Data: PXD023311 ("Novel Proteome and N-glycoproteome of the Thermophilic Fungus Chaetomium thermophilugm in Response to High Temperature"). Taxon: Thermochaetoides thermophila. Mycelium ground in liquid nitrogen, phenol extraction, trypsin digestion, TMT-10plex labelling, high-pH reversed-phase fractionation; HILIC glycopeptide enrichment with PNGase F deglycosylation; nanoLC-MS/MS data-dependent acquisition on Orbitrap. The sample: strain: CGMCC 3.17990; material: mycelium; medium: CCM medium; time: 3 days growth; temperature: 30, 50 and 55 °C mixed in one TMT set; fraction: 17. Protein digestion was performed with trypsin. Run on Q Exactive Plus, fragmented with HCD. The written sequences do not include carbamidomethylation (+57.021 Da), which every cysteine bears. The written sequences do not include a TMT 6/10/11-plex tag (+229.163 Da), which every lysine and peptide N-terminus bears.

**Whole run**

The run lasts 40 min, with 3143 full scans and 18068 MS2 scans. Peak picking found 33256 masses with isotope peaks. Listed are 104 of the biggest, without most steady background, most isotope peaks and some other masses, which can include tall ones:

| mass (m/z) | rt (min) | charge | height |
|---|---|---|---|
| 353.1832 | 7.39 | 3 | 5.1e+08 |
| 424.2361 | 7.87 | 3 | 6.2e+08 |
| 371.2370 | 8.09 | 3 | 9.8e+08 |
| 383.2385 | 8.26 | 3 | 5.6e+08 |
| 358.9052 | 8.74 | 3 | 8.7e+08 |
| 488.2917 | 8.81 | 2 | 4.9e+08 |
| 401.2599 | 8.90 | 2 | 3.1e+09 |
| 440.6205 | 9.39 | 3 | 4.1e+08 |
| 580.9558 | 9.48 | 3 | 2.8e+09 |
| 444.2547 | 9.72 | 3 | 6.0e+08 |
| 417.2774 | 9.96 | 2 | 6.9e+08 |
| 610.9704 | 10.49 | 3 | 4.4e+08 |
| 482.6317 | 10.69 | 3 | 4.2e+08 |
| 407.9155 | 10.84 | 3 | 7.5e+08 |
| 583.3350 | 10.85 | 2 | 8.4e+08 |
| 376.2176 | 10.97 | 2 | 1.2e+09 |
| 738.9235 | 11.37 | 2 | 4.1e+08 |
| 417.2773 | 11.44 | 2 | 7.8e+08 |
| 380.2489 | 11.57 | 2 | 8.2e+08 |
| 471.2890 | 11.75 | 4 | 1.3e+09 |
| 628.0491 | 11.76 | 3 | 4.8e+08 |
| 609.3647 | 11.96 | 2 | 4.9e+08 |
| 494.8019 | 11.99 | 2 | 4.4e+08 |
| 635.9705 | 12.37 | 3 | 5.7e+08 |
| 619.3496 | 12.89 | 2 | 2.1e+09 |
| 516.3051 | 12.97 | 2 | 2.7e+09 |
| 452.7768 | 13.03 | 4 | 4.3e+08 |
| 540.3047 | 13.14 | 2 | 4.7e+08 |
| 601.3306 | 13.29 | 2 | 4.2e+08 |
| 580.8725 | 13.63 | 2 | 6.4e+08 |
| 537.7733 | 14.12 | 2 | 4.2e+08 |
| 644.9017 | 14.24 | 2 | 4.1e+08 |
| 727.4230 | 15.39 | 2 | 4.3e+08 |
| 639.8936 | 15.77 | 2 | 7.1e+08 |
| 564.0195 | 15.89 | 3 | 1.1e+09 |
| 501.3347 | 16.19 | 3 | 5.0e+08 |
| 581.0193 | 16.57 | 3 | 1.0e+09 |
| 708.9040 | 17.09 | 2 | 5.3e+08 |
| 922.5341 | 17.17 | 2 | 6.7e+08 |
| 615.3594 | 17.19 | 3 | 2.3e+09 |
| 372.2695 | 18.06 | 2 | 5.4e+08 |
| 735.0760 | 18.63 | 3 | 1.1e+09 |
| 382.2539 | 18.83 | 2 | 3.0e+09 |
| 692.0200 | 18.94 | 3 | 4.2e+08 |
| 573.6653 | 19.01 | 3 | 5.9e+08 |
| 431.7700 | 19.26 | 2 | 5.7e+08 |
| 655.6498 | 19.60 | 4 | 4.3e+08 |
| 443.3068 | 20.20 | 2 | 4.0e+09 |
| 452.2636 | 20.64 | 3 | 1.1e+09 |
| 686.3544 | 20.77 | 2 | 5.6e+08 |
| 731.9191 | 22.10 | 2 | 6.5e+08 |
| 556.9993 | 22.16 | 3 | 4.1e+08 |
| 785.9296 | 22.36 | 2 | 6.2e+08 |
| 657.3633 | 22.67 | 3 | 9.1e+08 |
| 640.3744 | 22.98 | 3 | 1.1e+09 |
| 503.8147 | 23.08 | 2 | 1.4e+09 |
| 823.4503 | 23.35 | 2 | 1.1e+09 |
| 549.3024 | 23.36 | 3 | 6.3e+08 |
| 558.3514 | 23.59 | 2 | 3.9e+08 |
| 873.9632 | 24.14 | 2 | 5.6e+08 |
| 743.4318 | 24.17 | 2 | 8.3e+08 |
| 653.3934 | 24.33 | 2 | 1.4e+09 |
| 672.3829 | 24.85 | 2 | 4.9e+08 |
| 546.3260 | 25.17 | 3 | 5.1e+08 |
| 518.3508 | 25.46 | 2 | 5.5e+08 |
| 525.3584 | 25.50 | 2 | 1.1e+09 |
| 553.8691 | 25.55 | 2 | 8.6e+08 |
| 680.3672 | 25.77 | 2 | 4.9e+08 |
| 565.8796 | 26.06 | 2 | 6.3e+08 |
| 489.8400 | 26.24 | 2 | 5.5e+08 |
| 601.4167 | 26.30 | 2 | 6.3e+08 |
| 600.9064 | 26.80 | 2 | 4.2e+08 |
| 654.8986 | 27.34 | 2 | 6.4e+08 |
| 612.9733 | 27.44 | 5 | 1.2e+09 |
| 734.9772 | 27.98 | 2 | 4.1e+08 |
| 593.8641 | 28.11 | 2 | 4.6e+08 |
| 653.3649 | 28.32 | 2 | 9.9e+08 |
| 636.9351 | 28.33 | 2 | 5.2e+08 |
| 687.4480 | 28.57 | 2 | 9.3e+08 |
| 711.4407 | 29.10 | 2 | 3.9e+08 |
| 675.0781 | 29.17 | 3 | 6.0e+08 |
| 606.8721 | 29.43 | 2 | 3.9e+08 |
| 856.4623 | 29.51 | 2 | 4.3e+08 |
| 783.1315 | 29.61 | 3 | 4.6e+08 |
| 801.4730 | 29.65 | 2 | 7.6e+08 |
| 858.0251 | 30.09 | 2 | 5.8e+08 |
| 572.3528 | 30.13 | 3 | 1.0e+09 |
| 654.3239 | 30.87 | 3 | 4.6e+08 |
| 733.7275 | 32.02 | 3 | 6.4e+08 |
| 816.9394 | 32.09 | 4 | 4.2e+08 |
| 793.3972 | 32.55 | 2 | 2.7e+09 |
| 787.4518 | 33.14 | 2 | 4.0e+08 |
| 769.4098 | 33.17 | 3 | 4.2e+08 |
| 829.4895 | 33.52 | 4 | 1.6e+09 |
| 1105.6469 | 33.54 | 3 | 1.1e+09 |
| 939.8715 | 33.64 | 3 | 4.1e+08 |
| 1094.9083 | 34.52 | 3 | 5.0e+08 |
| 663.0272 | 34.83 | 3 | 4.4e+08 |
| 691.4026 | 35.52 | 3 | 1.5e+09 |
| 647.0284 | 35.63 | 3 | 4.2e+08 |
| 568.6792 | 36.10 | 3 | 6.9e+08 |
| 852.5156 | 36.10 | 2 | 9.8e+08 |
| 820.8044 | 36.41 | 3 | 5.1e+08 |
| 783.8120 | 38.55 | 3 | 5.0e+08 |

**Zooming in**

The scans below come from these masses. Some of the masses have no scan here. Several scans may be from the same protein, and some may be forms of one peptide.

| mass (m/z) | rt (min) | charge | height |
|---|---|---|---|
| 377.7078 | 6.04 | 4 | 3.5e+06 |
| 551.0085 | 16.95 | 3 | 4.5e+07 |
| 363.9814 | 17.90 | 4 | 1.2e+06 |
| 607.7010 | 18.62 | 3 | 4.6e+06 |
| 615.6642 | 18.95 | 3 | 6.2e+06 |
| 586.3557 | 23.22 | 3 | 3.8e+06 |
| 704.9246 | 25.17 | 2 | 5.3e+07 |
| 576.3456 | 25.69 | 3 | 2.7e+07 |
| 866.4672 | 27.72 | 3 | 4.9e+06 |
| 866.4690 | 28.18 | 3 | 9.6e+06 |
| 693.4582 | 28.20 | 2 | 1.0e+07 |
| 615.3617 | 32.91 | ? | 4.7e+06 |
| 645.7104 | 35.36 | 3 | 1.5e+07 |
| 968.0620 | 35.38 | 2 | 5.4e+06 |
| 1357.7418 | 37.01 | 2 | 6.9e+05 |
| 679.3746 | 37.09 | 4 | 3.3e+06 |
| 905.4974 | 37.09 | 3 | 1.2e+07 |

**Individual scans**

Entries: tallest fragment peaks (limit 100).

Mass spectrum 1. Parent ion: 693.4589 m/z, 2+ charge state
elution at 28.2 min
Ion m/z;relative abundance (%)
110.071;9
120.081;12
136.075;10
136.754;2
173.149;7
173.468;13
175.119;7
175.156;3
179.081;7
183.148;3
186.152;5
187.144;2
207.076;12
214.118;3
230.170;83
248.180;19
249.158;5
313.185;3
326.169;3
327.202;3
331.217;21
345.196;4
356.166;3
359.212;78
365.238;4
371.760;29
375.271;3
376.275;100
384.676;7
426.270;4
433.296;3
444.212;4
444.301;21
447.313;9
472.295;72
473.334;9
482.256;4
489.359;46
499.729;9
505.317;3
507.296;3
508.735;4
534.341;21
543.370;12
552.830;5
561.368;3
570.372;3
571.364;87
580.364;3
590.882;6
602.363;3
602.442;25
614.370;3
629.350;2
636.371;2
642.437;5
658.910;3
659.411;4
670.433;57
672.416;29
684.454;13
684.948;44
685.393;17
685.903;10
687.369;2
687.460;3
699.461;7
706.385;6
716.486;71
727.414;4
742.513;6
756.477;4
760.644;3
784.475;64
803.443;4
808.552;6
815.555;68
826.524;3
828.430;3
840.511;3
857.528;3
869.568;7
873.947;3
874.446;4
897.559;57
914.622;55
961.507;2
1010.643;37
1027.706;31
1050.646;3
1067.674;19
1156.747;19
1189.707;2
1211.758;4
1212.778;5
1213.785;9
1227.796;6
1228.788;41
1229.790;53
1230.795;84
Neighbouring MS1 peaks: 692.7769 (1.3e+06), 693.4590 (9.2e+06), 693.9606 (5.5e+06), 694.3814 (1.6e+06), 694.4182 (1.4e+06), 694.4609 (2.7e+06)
Candidate: EIVVNLIK
Confidence in the match: high, 95%
Source protein: Fatty acid synthase subunit beta (CTHT_0037750, G0S867, Chaetomium thermophilum)
Labelled peaks: [(376.275, "y1"), (571.364, "b3"), (230.170, "whole tag"), (359.212, "b1"), (472.295, "b2"), (716.486, "y4"), (815.555, "y5"), (784.475, "b5"), (897.559, "b6"), (670.433, "b4"), (914.622, "y6"), (489.359, "y2"), (684.948, "p-NH3++"), (1010.643, "b7"), (1027.706, "y7"), (602.442, "y3"), (444.301, "a2"), (331.217, "a1"), (684.454, "p-H2O++"), (543.370, "a3"), (869.568, "a6"), (699.461, "y4-NH3"), (642.437, "a4"), (426.270, "internal IVVN"), (756.477, "a5"), (214.118, "internal VN"), (327.202, "internal VNL"), (313.185, "internal VVN")]

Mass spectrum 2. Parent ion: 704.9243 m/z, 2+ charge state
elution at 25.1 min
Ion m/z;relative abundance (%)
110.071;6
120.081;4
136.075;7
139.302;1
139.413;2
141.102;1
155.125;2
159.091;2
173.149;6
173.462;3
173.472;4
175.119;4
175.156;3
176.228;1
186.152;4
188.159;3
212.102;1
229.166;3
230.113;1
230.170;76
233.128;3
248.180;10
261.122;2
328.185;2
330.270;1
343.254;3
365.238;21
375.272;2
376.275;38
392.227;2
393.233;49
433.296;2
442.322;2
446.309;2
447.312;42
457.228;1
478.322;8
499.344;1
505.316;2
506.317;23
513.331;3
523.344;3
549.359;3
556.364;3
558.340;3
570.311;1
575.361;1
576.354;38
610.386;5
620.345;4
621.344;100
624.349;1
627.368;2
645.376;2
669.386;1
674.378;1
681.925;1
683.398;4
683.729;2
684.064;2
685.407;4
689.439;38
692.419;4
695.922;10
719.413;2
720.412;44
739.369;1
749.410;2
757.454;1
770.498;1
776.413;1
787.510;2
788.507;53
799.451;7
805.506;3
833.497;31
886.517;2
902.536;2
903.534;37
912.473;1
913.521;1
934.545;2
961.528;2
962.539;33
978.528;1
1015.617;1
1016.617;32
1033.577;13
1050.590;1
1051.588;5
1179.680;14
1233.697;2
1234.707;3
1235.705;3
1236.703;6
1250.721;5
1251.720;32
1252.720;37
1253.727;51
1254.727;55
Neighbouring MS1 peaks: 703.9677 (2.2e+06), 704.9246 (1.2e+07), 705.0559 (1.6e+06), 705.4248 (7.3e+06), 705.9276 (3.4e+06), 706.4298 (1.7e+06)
Candidate: YIDVIEAK
Confidence in the match: very high, 99%
Source protein: Fatty acid synthase subunit beta (CTHT_0037750, G0S867, Chaetomium thermophilum)
Labelled peaks: [(621.344, "b3"), (230.170, "whole tag"), (788.507, "y5"), (393.233, "b1"), (720.412, "b4"), (447.312, "y2"), (576.354, "y3"), (376.275, "y1"), (689.439, "y4"), (903.534, "y6"), (962.539, "b6"), (1016.617, "y7"), (833.497, "b5"), (506.317, "b2"), (365.238, "a1"), (1033.577, "b7"), (695.922, "p-H2O++"), (478.322, "a2"), (136.075, "immonium Y"), (692.419, "a4"), (558.340, "y3-H2O"), (805.506, "a5"), (328.185, "internal IDV"), (934.545, "a6"), (457.228, "internal DVIE"), (770.498, "y5-H2O")]

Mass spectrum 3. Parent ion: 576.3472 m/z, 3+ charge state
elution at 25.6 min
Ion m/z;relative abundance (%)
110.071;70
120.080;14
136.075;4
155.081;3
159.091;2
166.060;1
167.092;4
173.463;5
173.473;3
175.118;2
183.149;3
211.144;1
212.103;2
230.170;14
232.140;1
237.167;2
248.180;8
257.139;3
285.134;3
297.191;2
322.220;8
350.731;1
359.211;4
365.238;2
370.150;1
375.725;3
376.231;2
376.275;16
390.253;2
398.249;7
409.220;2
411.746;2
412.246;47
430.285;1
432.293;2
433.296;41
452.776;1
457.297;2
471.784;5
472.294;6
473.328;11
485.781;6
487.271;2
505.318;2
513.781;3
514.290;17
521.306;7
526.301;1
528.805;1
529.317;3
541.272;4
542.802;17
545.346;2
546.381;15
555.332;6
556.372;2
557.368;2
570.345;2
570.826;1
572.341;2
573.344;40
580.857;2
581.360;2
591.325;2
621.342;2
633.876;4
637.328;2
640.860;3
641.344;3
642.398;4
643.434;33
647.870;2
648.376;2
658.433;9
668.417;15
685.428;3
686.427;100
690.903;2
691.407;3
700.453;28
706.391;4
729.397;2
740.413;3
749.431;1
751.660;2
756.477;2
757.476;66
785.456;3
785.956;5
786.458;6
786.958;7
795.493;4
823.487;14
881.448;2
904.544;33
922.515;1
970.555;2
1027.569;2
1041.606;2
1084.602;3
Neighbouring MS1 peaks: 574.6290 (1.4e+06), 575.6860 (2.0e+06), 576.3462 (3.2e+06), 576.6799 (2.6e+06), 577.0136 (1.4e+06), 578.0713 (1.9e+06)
Candidate: ELTIHFGGPLGK
Confidence in the match: very high, 99%
Source protein: Fatty acid synthase subunit beta (CTHT_0037750, G0S867, Chaetomium thermophilum)
Labelled peaks: [(686.427, "b4"), (110.071, "immonium H"), (757.476, "y6"), (412.246, "b5++"), (433.296, "y2"), (573.344, "b3"), (643.434, "y4"), (904.544, "y7"), (700.453, "y5"), (542.802, "b8++"), (514.290, "b7++"), (376.275, "y1"), (668.417, "b4-H2O"), (546.381, "y3"), (230.170, "whole tag"), (823.487, "b5"), (120.080, "immonium F"), (658.433, "a4"), (322.220, "y4++"), (521.306, "y8++"), (555.332, "b3-H2O"), (472.294, "b2"), (485.781, "b6++"), (795.493, "a5"), (359.211, "b1"), (285.134, "internal HF"), (183.149, "internal PL-CO"), (1084.602, "b8"), (155.081, "internal GP"), (257.139, "internal HF-CO"), (648.376, "b10++ 13C"), (545.346, "a3"), (591.325, "b9++"), (1041.606, "y8"), (570.345, "p-H2O+++"), (647.870, "b10++"), (212.103, "internal GGP"), (1027.569, "b7"), (970.555, "b6"), (452.776, "y7++"), (211.144, "internal PL"), (350.731, "y5++")]

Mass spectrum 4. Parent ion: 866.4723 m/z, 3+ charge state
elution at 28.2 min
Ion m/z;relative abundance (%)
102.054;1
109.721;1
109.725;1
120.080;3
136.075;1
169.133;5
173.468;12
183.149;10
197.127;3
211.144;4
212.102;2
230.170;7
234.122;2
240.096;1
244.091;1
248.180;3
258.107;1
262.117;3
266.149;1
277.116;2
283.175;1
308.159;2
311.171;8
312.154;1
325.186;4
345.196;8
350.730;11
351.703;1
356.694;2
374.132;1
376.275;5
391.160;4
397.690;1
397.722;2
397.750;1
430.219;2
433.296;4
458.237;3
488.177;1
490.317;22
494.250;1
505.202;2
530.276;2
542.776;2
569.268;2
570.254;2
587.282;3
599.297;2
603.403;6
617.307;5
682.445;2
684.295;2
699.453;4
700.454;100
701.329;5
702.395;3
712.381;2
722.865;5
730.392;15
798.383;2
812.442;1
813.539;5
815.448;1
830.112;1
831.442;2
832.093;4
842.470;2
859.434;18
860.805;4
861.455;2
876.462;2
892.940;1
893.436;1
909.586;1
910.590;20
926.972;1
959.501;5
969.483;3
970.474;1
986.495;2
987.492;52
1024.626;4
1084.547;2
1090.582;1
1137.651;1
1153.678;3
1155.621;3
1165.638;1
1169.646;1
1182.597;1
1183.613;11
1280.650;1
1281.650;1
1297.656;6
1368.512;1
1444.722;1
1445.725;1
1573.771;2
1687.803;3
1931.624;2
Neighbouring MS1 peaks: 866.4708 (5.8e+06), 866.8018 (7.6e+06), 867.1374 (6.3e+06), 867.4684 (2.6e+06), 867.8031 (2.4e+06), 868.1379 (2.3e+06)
Candidate: N(deam)GQSIEQPVNFENPIPLGGK
Confidence in the match: very high, 99%
Source protein: Fatty acid synthase subunit beta (CTHT_0037750, G0S867, Chaetomium thermophilum)
Labelled peaks: [(700.454, "y5"), (987.492, "b7"), (490.317, "y3"), (910.590, "y7"), (859.434, "b6"), (730.392, "b5"), (350.730, "y5++"), (1183.613, "b9"), (183.149, "internal PI-CO"), (311.171, "internal PVN"), (345.196, "b1"), (230.170, "whole tag"), (603.403, "y4"), (1297.656, "b10"), (617.307, "b4"), (169.133, "internal PV-CO"), (813.539, "y6"), (376.275, "y1"), (959.501, "a7"), (433.296, "y2"), (211.144, "internal PI"), (1024.626, "y8"), (391.160, "internal NFE"), (325.186, "internal QPV"), (262.117, "internal NF"), (458.237, "internal PVNF"), (587.282, "internal PVNFE"), (702.395, "a5"), (1687.803, "b13"), (1153.678, "y9"), (120.080, "immonium F"), (1155.621, "a9"), (969.483, "b7-H2O"), (197.127, "internal PV"), (530.276, "b3"), (831.442, "a6"), (234.122, "internal NF-CO"), (505.202, "internal NFEN"), (1573.771, "b12"), (712.381, "b5-H2O"), (1084.547, "b8"), (599.297, "b4-H2O"), (212.102, "internal NP"), (277.116, "internal FE"), (1445.725, "b11 13C"), (244.091, "internal EN"), (1444.722, "b11"), (970.474, "b7-NH3"), (258.107, "internal EQ"), (102.054, "immonium E"), (240.096, "internal EQ-H2O")]

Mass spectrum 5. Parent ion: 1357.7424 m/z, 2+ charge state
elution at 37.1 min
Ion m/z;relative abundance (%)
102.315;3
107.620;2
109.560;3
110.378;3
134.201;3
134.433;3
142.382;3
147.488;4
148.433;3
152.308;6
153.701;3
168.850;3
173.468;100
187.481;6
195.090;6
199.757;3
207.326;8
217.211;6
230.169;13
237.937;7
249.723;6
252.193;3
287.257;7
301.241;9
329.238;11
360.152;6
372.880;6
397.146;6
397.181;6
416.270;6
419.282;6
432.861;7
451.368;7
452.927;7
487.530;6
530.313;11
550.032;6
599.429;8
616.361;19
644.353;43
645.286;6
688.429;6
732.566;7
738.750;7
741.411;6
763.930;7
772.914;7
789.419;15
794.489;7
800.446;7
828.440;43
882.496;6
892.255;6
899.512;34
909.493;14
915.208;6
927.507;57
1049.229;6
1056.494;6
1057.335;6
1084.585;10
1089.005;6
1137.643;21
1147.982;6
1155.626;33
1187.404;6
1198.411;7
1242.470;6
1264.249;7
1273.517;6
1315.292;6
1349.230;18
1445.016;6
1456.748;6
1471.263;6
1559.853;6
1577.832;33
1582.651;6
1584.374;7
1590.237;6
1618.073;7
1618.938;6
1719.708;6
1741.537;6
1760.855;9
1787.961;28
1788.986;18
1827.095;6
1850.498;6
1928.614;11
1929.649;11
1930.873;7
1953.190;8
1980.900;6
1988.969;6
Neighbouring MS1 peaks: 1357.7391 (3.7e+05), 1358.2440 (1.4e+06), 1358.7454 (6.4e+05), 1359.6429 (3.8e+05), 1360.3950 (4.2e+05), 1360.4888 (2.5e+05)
Candidate: VSNNPSVPLPPLDAWLSALAGPNR
Confidence in the match: high, 90%
Source protein: Fatty acid synthase subunit beta (CTHT_0037750, G0S867, Chaetomium thermophilum)
Labelled peaks: [(927.507, "b7"), (828.440, "b6"), (644.353, "b4"), (899.512, "a7"), (1577.832, "y15"), (1155.626, "y11"), (1787.961, "y17"), (1137.643, "b9"), (616.361, "a4"), (1349.230, "p-NH3++"), (789.419, "y15++"), (909.493, "b7-H2O"), (230.169, "whole tag"), (530.313, "b3"), (329.238, "b1"), (1084.585, "y10"), (301.241, "a1"), (800.446, "a6"), (416.270, "b2"), (741.411, "b5"), (1559.853, "b13")]

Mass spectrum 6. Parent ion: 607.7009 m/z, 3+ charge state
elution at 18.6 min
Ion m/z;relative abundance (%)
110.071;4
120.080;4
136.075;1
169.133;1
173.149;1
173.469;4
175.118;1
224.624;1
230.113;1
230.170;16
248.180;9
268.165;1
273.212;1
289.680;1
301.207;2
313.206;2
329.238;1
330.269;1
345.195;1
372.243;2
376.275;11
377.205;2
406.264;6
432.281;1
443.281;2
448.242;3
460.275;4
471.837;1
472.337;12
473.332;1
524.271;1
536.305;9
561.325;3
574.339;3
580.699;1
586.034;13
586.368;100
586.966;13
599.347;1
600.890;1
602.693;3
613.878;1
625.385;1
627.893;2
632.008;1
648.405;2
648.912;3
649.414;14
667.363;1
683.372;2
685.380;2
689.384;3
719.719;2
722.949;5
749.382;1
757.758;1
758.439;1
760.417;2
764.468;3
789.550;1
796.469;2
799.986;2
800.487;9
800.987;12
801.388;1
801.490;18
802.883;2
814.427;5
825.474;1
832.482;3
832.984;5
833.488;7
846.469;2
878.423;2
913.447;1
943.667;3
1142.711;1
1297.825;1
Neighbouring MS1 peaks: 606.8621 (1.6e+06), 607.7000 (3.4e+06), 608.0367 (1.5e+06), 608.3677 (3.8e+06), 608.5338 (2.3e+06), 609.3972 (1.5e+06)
Candidate: M(ox)FPGAEPLKK
Confidence in the match: very high, 99%
Source protein: Fatty acid synthase subunit beta (CTHT_0037750, G0S867, Chaetomium thermophilum)
Labelled peaks: [(586.368, "p-CH4SO+++"), (230.170, "whole tag"), (649.414, "y8++"), (472.337, "y4++"), (376.275, "y1"), (722.949, "y9++"), (814.427, "b6-CH4SO"), (120.080, "immonium F"), (460.275, "b2-CH4SO"), (943.667, "y4"), (878.423, "b6"), (377.205, "b1"), (600.890, "y7++"), (524.271, "b2"), (749.382, "b5"), (1297.825, "y8")]

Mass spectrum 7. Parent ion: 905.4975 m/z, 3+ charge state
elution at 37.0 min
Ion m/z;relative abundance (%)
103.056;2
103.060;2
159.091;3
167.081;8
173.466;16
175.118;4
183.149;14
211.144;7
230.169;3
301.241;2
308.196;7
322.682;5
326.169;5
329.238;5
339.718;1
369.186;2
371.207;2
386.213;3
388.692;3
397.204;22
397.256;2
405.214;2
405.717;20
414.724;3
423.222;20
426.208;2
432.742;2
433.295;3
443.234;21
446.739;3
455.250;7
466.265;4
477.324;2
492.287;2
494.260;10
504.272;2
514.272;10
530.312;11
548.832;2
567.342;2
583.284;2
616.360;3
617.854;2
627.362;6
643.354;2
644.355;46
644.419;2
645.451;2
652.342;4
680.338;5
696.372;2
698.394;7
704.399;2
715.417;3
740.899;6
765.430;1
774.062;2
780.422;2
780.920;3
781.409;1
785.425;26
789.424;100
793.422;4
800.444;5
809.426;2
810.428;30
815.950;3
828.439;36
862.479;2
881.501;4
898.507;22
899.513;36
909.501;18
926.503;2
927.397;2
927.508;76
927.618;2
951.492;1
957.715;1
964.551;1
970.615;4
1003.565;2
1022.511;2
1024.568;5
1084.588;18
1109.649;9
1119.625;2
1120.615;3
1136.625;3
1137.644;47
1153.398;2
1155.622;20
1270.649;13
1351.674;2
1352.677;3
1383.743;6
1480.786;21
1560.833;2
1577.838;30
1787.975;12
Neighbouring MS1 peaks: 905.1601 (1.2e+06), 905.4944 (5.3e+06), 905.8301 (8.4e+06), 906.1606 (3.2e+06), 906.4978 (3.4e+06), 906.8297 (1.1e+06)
The same neutral mass as scan 5, in a different charge state and at about the same time. Shared peaks include scan 5's b6, b7, b9, y10, y11, y15, y15++ and y17.
Candidate: VSNNPSVPLPPLDAWLSALAGPNR
Confidence in the match: very high, 99%
Source protein: Fatty acid synthase subunit beta (CTHT_0037750, G0S867, Chaetomium thermophilum)
Labelled peaks: [(789.424, "y15++"), (927.508, "b7"), (1137.644, "b9"), (644.355, "b4"), (828.439, "b6"), (899.513, "a7"), (1577.838, "y15"), (810.428, "b6-H2O"), (785.425, "y8"), (397.204, "internal PLDA"), (898.507, "y9"), (1480.786, "y14"), (443.234, "y4"), (1155.622, "y11"), (423.222, "internal PPLD"), (909.501, "b7-H2O"), (1084.588, "y10"), (183.149, "internal PL-CO"), (1270.649, "y12"), (1787.975, "y17"), (530.312, "b3"), (494.260, "internal PPLDA"), (514.272, "y5"), (1109.649, "a9"), (698.394, "y7"), (211.144, "internal PL"), (308.196, "internal PLP"), (627.362, "y6"), (740.899, "y14++"), (1383.743, "y13"), (1024.568, "b8"), (326.169, "internal PLD"), (680.338, "internal PPLDAW"), (800.444, "a6"), (329.238, "b1"), (175.118, "y1"), (159.091, "immonium W"), (386.213, "y3"), (230.169, "whole tag"), (1120.615, "b9-NH3"), (780.920, "y15-H2O++ 13C"), (616.360, "a4"), (369.186, "y3-NH3"), (426.208, "y4-NH3"), (780.422, "y15-H2O++"), (371.207, "internal AWL"), (301.241, "a1"), (583.284, "internal PLDAW"), (1119.625, "b9-H2O"), (696.372, "internal PLDAWL")]

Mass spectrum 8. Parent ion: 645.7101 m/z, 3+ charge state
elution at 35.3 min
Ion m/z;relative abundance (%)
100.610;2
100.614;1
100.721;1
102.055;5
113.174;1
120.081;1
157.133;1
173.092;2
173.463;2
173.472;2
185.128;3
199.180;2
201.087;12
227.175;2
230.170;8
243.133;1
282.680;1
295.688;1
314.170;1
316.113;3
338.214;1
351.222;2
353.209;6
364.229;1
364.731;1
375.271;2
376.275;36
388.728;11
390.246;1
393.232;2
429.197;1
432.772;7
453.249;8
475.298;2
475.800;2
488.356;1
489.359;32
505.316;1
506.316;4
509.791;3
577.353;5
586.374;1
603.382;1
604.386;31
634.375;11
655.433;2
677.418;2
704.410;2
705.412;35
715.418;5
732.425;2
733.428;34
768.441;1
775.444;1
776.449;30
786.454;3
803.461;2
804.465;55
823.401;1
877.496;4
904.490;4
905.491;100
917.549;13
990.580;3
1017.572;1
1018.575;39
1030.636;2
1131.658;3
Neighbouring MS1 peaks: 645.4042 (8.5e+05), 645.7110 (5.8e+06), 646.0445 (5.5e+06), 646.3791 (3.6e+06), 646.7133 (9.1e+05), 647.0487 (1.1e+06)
Candidate: YLAGAAELIAEDLK
Confidence in the match: very high, 99%
Source protein: Fatty acid synthase subunit beta (CTHT_0037750, G0S867, Chaetomium thermophilum)
Labelled peaks: [(905.491, "b7"), (804.465, "y5"), (1018.575, "b8"), (376.275, "y1"), (705.412, "b5"), (733.428, "y4"), (489.359, "y2"), (604.386, "y3"), (776.449, "b6"), (917.549, "y6"), (201.087, "internal AE"), (634.375, "b4"), (230.170, "whole tag"), (577.353, "b3"), (102.055, "immonium E"), (715.418, "y4-H2O"), (506.316, "b2"), (877.496, "a7"), (1131.658, "b9"), (185.128, "internal LA"), (316.113, "internal AED"), (786.454, "y5-H2O"), (990.580, "a8"), (393.232, "b1"), (199.180, "internal LI-CO"), (677.418, "a5"), (173.092, "internal AE-CO"), (1030.636, "y7"), (227.175, "internal LI"), (157.133, "internal LA-CO"), (314.170, "internal AEL"), (429.197, "internal IAED"), (586.374, "y3-H2O"), (243.133, "internal EL")]

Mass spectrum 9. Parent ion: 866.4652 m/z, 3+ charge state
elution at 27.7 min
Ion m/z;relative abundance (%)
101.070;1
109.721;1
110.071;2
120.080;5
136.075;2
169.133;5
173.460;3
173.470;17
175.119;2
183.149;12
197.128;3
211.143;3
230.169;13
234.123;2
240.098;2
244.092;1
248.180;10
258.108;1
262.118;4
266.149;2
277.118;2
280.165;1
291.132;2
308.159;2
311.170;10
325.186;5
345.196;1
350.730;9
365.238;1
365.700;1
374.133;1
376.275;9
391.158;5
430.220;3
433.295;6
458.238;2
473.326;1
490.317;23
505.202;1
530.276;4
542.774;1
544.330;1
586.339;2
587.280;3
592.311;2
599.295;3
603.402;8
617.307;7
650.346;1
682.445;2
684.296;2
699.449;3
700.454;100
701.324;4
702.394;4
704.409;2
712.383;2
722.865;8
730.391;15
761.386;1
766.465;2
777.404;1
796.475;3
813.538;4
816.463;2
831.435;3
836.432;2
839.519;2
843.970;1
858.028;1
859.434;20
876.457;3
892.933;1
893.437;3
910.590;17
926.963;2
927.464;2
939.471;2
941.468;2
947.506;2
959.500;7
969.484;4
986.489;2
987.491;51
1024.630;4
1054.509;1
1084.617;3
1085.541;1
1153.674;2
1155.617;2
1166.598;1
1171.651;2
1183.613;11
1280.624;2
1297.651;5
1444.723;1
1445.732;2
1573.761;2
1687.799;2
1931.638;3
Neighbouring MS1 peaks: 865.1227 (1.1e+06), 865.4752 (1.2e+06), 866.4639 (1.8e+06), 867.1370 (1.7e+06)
The same precursor as scan 4. The peaks in common include that scan's y3, y4, y5, y5++, y6, y7, y8 and y9.
Candidate: N(deam)GQSIEQPVNFENPIPLGGK
Confidence in the match: very high, 98%
Source protein: Fatty acid synthase subunit beta (CTHT_0037750, G0S867, Chaetomium thermophilum)
Labelled peaks: [(700.454, "y5"), (987.491, "b7"), (490.317, "y3"), (859.434, "b6"), (910.590, "y7"), (730.391, "b5"), (230.169, "whole tag"), (183.149, "internal PI-CO"), (1183.613, "b9"), (311.170, "internal PVN"), (376.275, "y1"), (350.730, "y5++"), (603.402, "y4"), (959.500, "a7"), (617.307, "b4"), (433.295, "y2"), (1297.651, "b10"), (325.186, "internal QPV"), (169.133, "internal PV-CO"), (120.080, "immonium F"), (391.158, "internal NFE"), (262.118, "internal NF"), (530.276, "b3"), (813.538, "y6"), (1024.630, "y8"), (702.394, "a5"), (969.484, "b7-H2O"), (701.324, "internal PVNFEN"), (587.280, "internal PVNFE"), (211.143, "internal PI"), (831.435, "a6"), (197.128, "internal PV"), (599.295, "b4-H2O"), (234.123, "internal NF-CO"), (1573.761, "b12"), (712.383, "b5-H2O"), (1687.799, "b13"), (458.238, "internal PVNF"), (1445.732, "b11 13C"), (1155.617, "a9"), (1153.674, "y9"), (277.118, "internal FE"), (240.098, "internal EQ-H2O"), (1280.624, "b10-NH3"), (244.092, "internal EN"), (1444.723, "b11"), (101.070, "immonium Q"), (505.202, "internal NFEN"), (345.196, "b1"), (258.108, "internal EQ")]

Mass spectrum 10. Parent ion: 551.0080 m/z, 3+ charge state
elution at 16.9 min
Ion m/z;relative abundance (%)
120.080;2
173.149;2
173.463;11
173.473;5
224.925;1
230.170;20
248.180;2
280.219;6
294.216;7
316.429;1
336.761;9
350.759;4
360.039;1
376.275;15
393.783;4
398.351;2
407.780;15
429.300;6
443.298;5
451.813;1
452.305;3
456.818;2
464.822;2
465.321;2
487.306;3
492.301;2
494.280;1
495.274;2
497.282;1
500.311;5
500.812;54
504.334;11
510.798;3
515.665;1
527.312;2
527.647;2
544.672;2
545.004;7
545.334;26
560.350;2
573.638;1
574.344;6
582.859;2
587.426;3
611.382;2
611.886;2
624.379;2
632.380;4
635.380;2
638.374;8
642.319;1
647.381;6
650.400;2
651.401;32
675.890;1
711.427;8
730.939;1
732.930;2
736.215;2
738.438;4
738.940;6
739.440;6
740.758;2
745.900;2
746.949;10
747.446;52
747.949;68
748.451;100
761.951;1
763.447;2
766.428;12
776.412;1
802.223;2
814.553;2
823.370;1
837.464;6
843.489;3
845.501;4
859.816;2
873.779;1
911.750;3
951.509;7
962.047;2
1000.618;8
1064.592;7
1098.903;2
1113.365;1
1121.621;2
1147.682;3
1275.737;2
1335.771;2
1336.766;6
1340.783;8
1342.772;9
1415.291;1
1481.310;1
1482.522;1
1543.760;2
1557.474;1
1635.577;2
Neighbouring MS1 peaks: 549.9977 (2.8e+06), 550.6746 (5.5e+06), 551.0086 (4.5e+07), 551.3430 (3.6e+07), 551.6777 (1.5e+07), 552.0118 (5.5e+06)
Candidate: KLNADFQK
Confidence in the match: very high, 99%
Source protein: Fatty acid synthase subunit beta (CTHT_0037750, G0S867, Chaetomium thermophilum)
Labelled peaks: [(500.812, "b5++"), (651.401, "y3"), (545.334, "p-NH3+++"), (230.170, "whole tag"), (407.780, "b3++"), (376.275, "y1"), (766.428, "y4"), (504.334, "y2"), (1000.618, "b5"), (638.374, "b7++"), (545.004, "p-H2O+++"), (951.509, "y6"), (294.216, "b1++"), (1064.592, "y7"), (574.344, "b6++"), (837.464, "y5"), (443.298, "b4++"), (350.759, "b2++"), (487.306, "y2-NH3"), (1147.682, "b6"), (587.426, "b1"), (1275.737, "b7"), (492.301, "b5-NH3++"), (814.553, "b3"), (120.080, "immonium F")]

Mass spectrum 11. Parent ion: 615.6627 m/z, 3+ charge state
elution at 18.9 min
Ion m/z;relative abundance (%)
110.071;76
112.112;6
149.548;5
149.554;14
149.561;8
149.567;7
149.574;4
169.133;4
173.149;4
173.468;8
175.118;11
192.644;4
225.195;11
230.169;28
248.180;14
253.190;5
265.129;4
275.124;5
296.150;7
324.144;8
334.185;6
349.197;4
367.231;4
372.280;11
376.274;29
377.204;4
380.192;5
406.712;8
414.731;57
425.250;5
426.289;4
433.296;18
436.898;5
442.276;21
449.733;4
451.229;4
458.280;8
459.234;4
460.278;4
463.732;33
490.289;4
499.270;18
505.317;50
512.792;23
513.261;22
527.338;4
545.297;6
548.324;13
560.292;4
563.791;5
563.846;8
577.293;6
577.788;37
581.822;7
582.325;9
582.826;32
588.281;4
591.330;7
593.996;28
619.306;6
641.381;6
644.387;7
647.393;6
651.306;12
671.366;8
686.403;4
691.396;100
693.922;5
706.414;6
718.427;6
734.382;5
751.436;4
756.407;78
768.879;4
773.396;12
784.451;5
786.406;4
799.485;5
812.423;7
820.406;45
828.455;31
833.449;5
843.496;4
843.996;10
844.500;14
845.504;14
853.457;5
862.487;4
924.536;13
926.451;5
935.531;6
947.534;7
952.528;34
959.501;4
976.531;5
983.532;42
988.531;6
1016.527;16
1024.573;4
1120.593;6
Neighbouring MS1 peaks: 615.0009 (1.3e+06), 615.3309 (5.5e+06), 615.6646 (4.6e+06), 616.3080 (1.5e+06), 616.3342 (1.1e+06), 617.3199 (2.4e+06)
Candidate: M(ox)ITNDPVHWEK at M+1
Confidence in the match: very high, 99%
Source protein: Fatty acid synthase subunit beta (CTHT_0037750, G0S867, Chaetomium thermophilum)
Labelled peaks: [(691.396, "y3"), (756.407, "b5-CH4SO"), (110.071, "immonium H"), (414.731, "y4++"), (505.317, "y2"), (820.406, "b5"), (952.528, "b7-CH4SO"), (828.455, "y4"), (376.274, "y1"), (230.169, "whole tag"), (593.996, "p-CH4SO+++"), (512.792, "y6++"), (1016.527, "b7"), (591.330, "b3"), (641.381, "b4-CH4SO"), (334.185, "internal PVH"), (988.531, "a7"), (577.293, "b8++"), (853.457, "b6-CH4SO"), (426.289, "b2-CH4SO"), (490.289, "b2"), (1024.573, "y6"), (377.204, "b1"), (527.338, "b3-CH4SO")]

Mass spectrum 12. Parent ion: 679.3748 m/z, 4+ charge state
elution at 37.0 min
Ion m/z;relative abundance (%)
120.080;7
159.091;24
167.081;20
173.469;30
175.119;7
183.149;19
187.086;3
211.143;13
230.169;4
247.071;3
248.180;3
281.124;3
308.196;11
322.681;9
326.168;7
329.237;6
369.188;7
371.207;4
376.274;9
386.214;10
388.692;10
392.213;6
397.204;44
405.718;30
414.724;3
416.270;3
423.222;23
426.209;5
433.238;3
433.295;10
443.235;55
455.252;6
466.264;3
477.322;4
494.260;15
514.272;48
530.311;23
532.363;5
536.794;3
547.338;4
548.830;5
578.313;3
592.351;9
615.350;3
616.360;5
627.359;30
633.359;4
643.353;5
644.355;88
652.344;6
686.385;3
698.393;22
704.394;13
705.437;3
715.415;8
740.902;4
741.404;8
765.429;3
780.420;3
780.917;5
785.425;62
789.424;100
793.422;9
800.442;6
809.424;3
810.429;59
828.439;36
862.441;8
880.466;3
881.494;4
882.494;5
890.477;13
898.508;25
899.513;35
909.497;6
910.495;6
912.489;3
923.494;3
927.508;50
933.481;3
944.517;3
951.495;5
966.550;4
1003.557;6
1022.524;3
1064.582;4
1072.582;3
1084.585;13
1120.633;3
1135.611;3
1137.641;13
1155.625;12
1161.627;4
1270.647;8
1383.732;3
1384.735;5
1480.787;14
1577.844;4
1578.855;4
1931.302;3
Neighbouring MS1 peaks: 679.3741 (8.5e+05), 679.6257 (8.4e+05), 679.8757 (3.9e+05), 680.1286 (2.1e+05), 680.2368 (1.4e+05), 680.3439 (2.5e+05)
The same neutral mass as scan 5, at another charge and at about the same time. The peaks in common include that scan's b5, b6, b7, b9, y10, y11, y15 and y15++.
Candidate: VSNNPSVPLPPLDAWLSALAGPNR
Confidence in the match: very high, 99%
Source protein: Fatty acid synthase subunit beta (CTHT_0037750, G0S867, Chaetomium thermophilum)
Labelled peaks: [(789.424, "y15++"), (644.355, "b4"), (785.425, "y8"), (810.429, "b6-H2O"), (443.235, "y4"), (927.508, "b7"), (514.272, "y5"), (397.204, "internal PLDA"), (828.439, "b6"), (899.513, "a7"), (627.359, "y6"), (898.508, "y9"), (159.091, "immonium W"), (530.311, "b3"), (423.222, "internal PPLD"), (698.393, "y7"), (183.149, "internal PL-CO"), (494.260, "internal PPLDA"), (1480.787, "y14"), (211.143, "internal PL"), (1137.641, "b9"), (1084.585, "y10"), (1155.625, "y11"), (308.196, "internal PLP"), (386.214, "y3"), (1270.647, "y12"), (741.404, "b5"), (175.119, "y1"), (326.168, "internal PLD"), (369.188, "y3-NH3"), (910.495, "b7-H2O 13C"), (329.237, "b1"), (909.497, "b7-H2O"), (800.442, "a6"), (616.360, "a4"), (426.209, "y4-NH3"), (1384.735, "y13 13C"), (780.917, "y15-NH3++"), (1578.855, "y15 13C"), (740.902, "y14++"), (371.207, "internal AWL"), (633.359, "internal PLPPLD"), (230.169, "whole tag"), (1577.844, "y15"), (416.270, "b2"), (780.420, "y15-H2O++"), (578.313, "y11++"), (1383.732, "y13")]

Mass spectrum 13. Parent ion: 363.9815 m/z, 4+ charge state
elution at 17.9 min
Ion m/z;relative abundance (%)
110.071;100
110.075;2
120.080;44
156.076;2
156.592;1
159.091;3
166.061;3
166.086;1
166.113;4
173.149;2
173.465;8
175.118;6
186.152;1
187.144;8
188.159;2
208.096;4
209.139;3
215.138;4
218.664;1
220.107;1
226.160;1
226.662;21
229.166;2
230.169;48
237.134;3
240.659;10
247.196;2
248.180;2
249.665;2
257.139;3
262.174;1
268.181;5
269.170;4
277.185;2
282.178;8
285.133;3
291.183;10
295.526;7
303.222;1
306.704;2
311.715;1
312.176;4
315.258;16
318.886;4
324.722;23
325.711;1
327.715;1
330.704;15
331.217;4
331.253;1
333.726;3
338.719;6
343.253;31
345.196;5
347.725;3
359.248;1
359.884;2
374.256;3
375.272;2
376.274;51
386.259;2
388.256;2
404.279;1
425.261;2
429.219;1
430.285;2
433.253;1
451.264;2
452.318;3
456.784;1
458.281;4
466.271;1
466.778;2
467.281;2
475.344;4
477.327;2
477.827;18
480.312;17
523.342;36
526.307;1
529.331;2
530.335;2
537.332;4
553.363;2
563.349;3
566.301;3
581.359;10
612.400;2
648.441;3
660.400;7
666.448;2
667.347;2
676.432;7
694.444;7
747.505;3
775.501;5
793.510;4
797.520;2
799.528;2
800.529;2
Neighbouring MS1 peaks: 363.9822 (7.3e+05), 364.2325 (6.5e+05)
Candidate: LHTLVHFK
Confidence in the match: very high, 99%
Source protein: Fatty acid synthase subunit beta (CTHT_0037750, G0S867, Chaetomium thermophilum)
Labelled peaks: [(110.071, "immonium H"), (376.274, "y1"), (230.169, "whole tag"), (120.080, "immonium F"), (523.342, "y2"), (343.253, "b1"), (480.312, "b2"), (315.258, "a1"), (330.704, "y3++"), (581.359, "b3"), (240.659, "b2++"), (291.183, "b3++"), (187.144, "internal TL-CO"), (282.178, "b3-H2O++"), (694.444, "b4"), (660.400, "y3"), (676.432, "b4-H2O"), (338.719, "b4-H2O++"), (775.501, "b5-H2O"), (793.510, "b5"), (215.138, "internal TL"), (237.134, "internal VH"), (452.318, "a2"), (563.349, "b3-H2O"), (285.133, "internal HF"), (257.139, "internal HF-CO"), (347.725, "b4++"), (209.139, "internal VH-CO"), (666.448, "a4"), (388.256, "b5-H2O++"), (553.363, "a3"), (359.884, "b7+++"), (451.264, "internal HTLV"), (359.248, "y1-NH3"), (456.784, "b6-H2O++"), (262.174, "y2++")]

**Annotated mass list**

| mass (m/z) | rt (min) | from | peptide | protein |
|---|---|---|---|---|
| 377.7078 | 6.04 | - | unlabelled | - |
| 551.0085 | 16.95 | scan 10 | KLNADFQK | Fatty acid synthase subunit beta (G0S867) |
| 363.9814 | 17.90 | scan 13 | LHTLVHFK | Fatty acid synthase subunit beta (G0S867) |
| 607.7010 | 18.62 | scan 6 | M(ox)FPGAEPLKK | Fatty acid synthase subunit beta (G0S867) |
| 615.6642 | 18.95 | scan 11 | M(ox)ITNDPVHWEK at M+1 | Fatty acid synthase subunit beta (G0S867) |
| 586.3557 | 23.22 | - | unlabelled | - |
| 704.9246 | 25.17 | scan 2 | YIDVIEAK | Fatty acid synthase subunit beta (G0S867) |
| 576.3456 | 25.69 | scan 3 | ELTIHFGGPLGK | Fatty acid synthase subunit beta (G0S867) |
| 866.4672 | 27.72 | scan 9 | N(deam)GQSIEQPVNFENPIPLGGK | Fatty acid synthase subunit beta (G0S867) |
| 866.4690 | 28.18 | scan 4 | N(deam)GQSIEQPVNFENPIPLGGK | Fatty acid synthase subunit beta (G0S867) |
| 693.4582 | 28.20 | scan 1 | EIVVNLIK | Fatty acid synthase subunit beta (G0S867) |
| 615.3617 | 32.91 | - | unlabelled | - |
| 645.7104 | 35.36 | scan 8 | YLAGAAELIAEDLK | Fatty acid synthase subunit beta (G0S867) |
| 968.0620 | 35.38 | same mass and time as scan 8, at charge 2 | YLAGAAELIAEDLK | Fatty acid synthase subunit beta (G0S867) |
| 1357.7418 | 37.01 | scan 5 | VSNNPSVPLPPLDAWLSALAGPNR | Fatty acid synthase subunit beta (G0S867) |
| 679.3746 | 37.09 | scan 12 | VSNNPSVPLPPLDAWLSALAGPNR | Fatty acid synthase subunit beta (G0S867) |
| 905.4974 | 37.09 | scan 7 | VSNNPSVPLPPLDAWLSALAGPNR | Fatty acid synthase subunit beta (G0S867) |

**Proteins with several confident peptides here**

- Scans 1, 2, 3, 4, 5, 6, 7, 8, 9, 10, 11, 12 and 13: 10 peptides of Fatty acid synthase subunit beta (CTHT_0037750, G0S867, Chaetomium thermophilum). These scans cover residues 443-456, 493-503, 906-913, 1146-1169, 1228-1235, 1241-1248, 1383-1392, 1495-1502, 1550-1569 and 1747-1758 of its 2122 residues.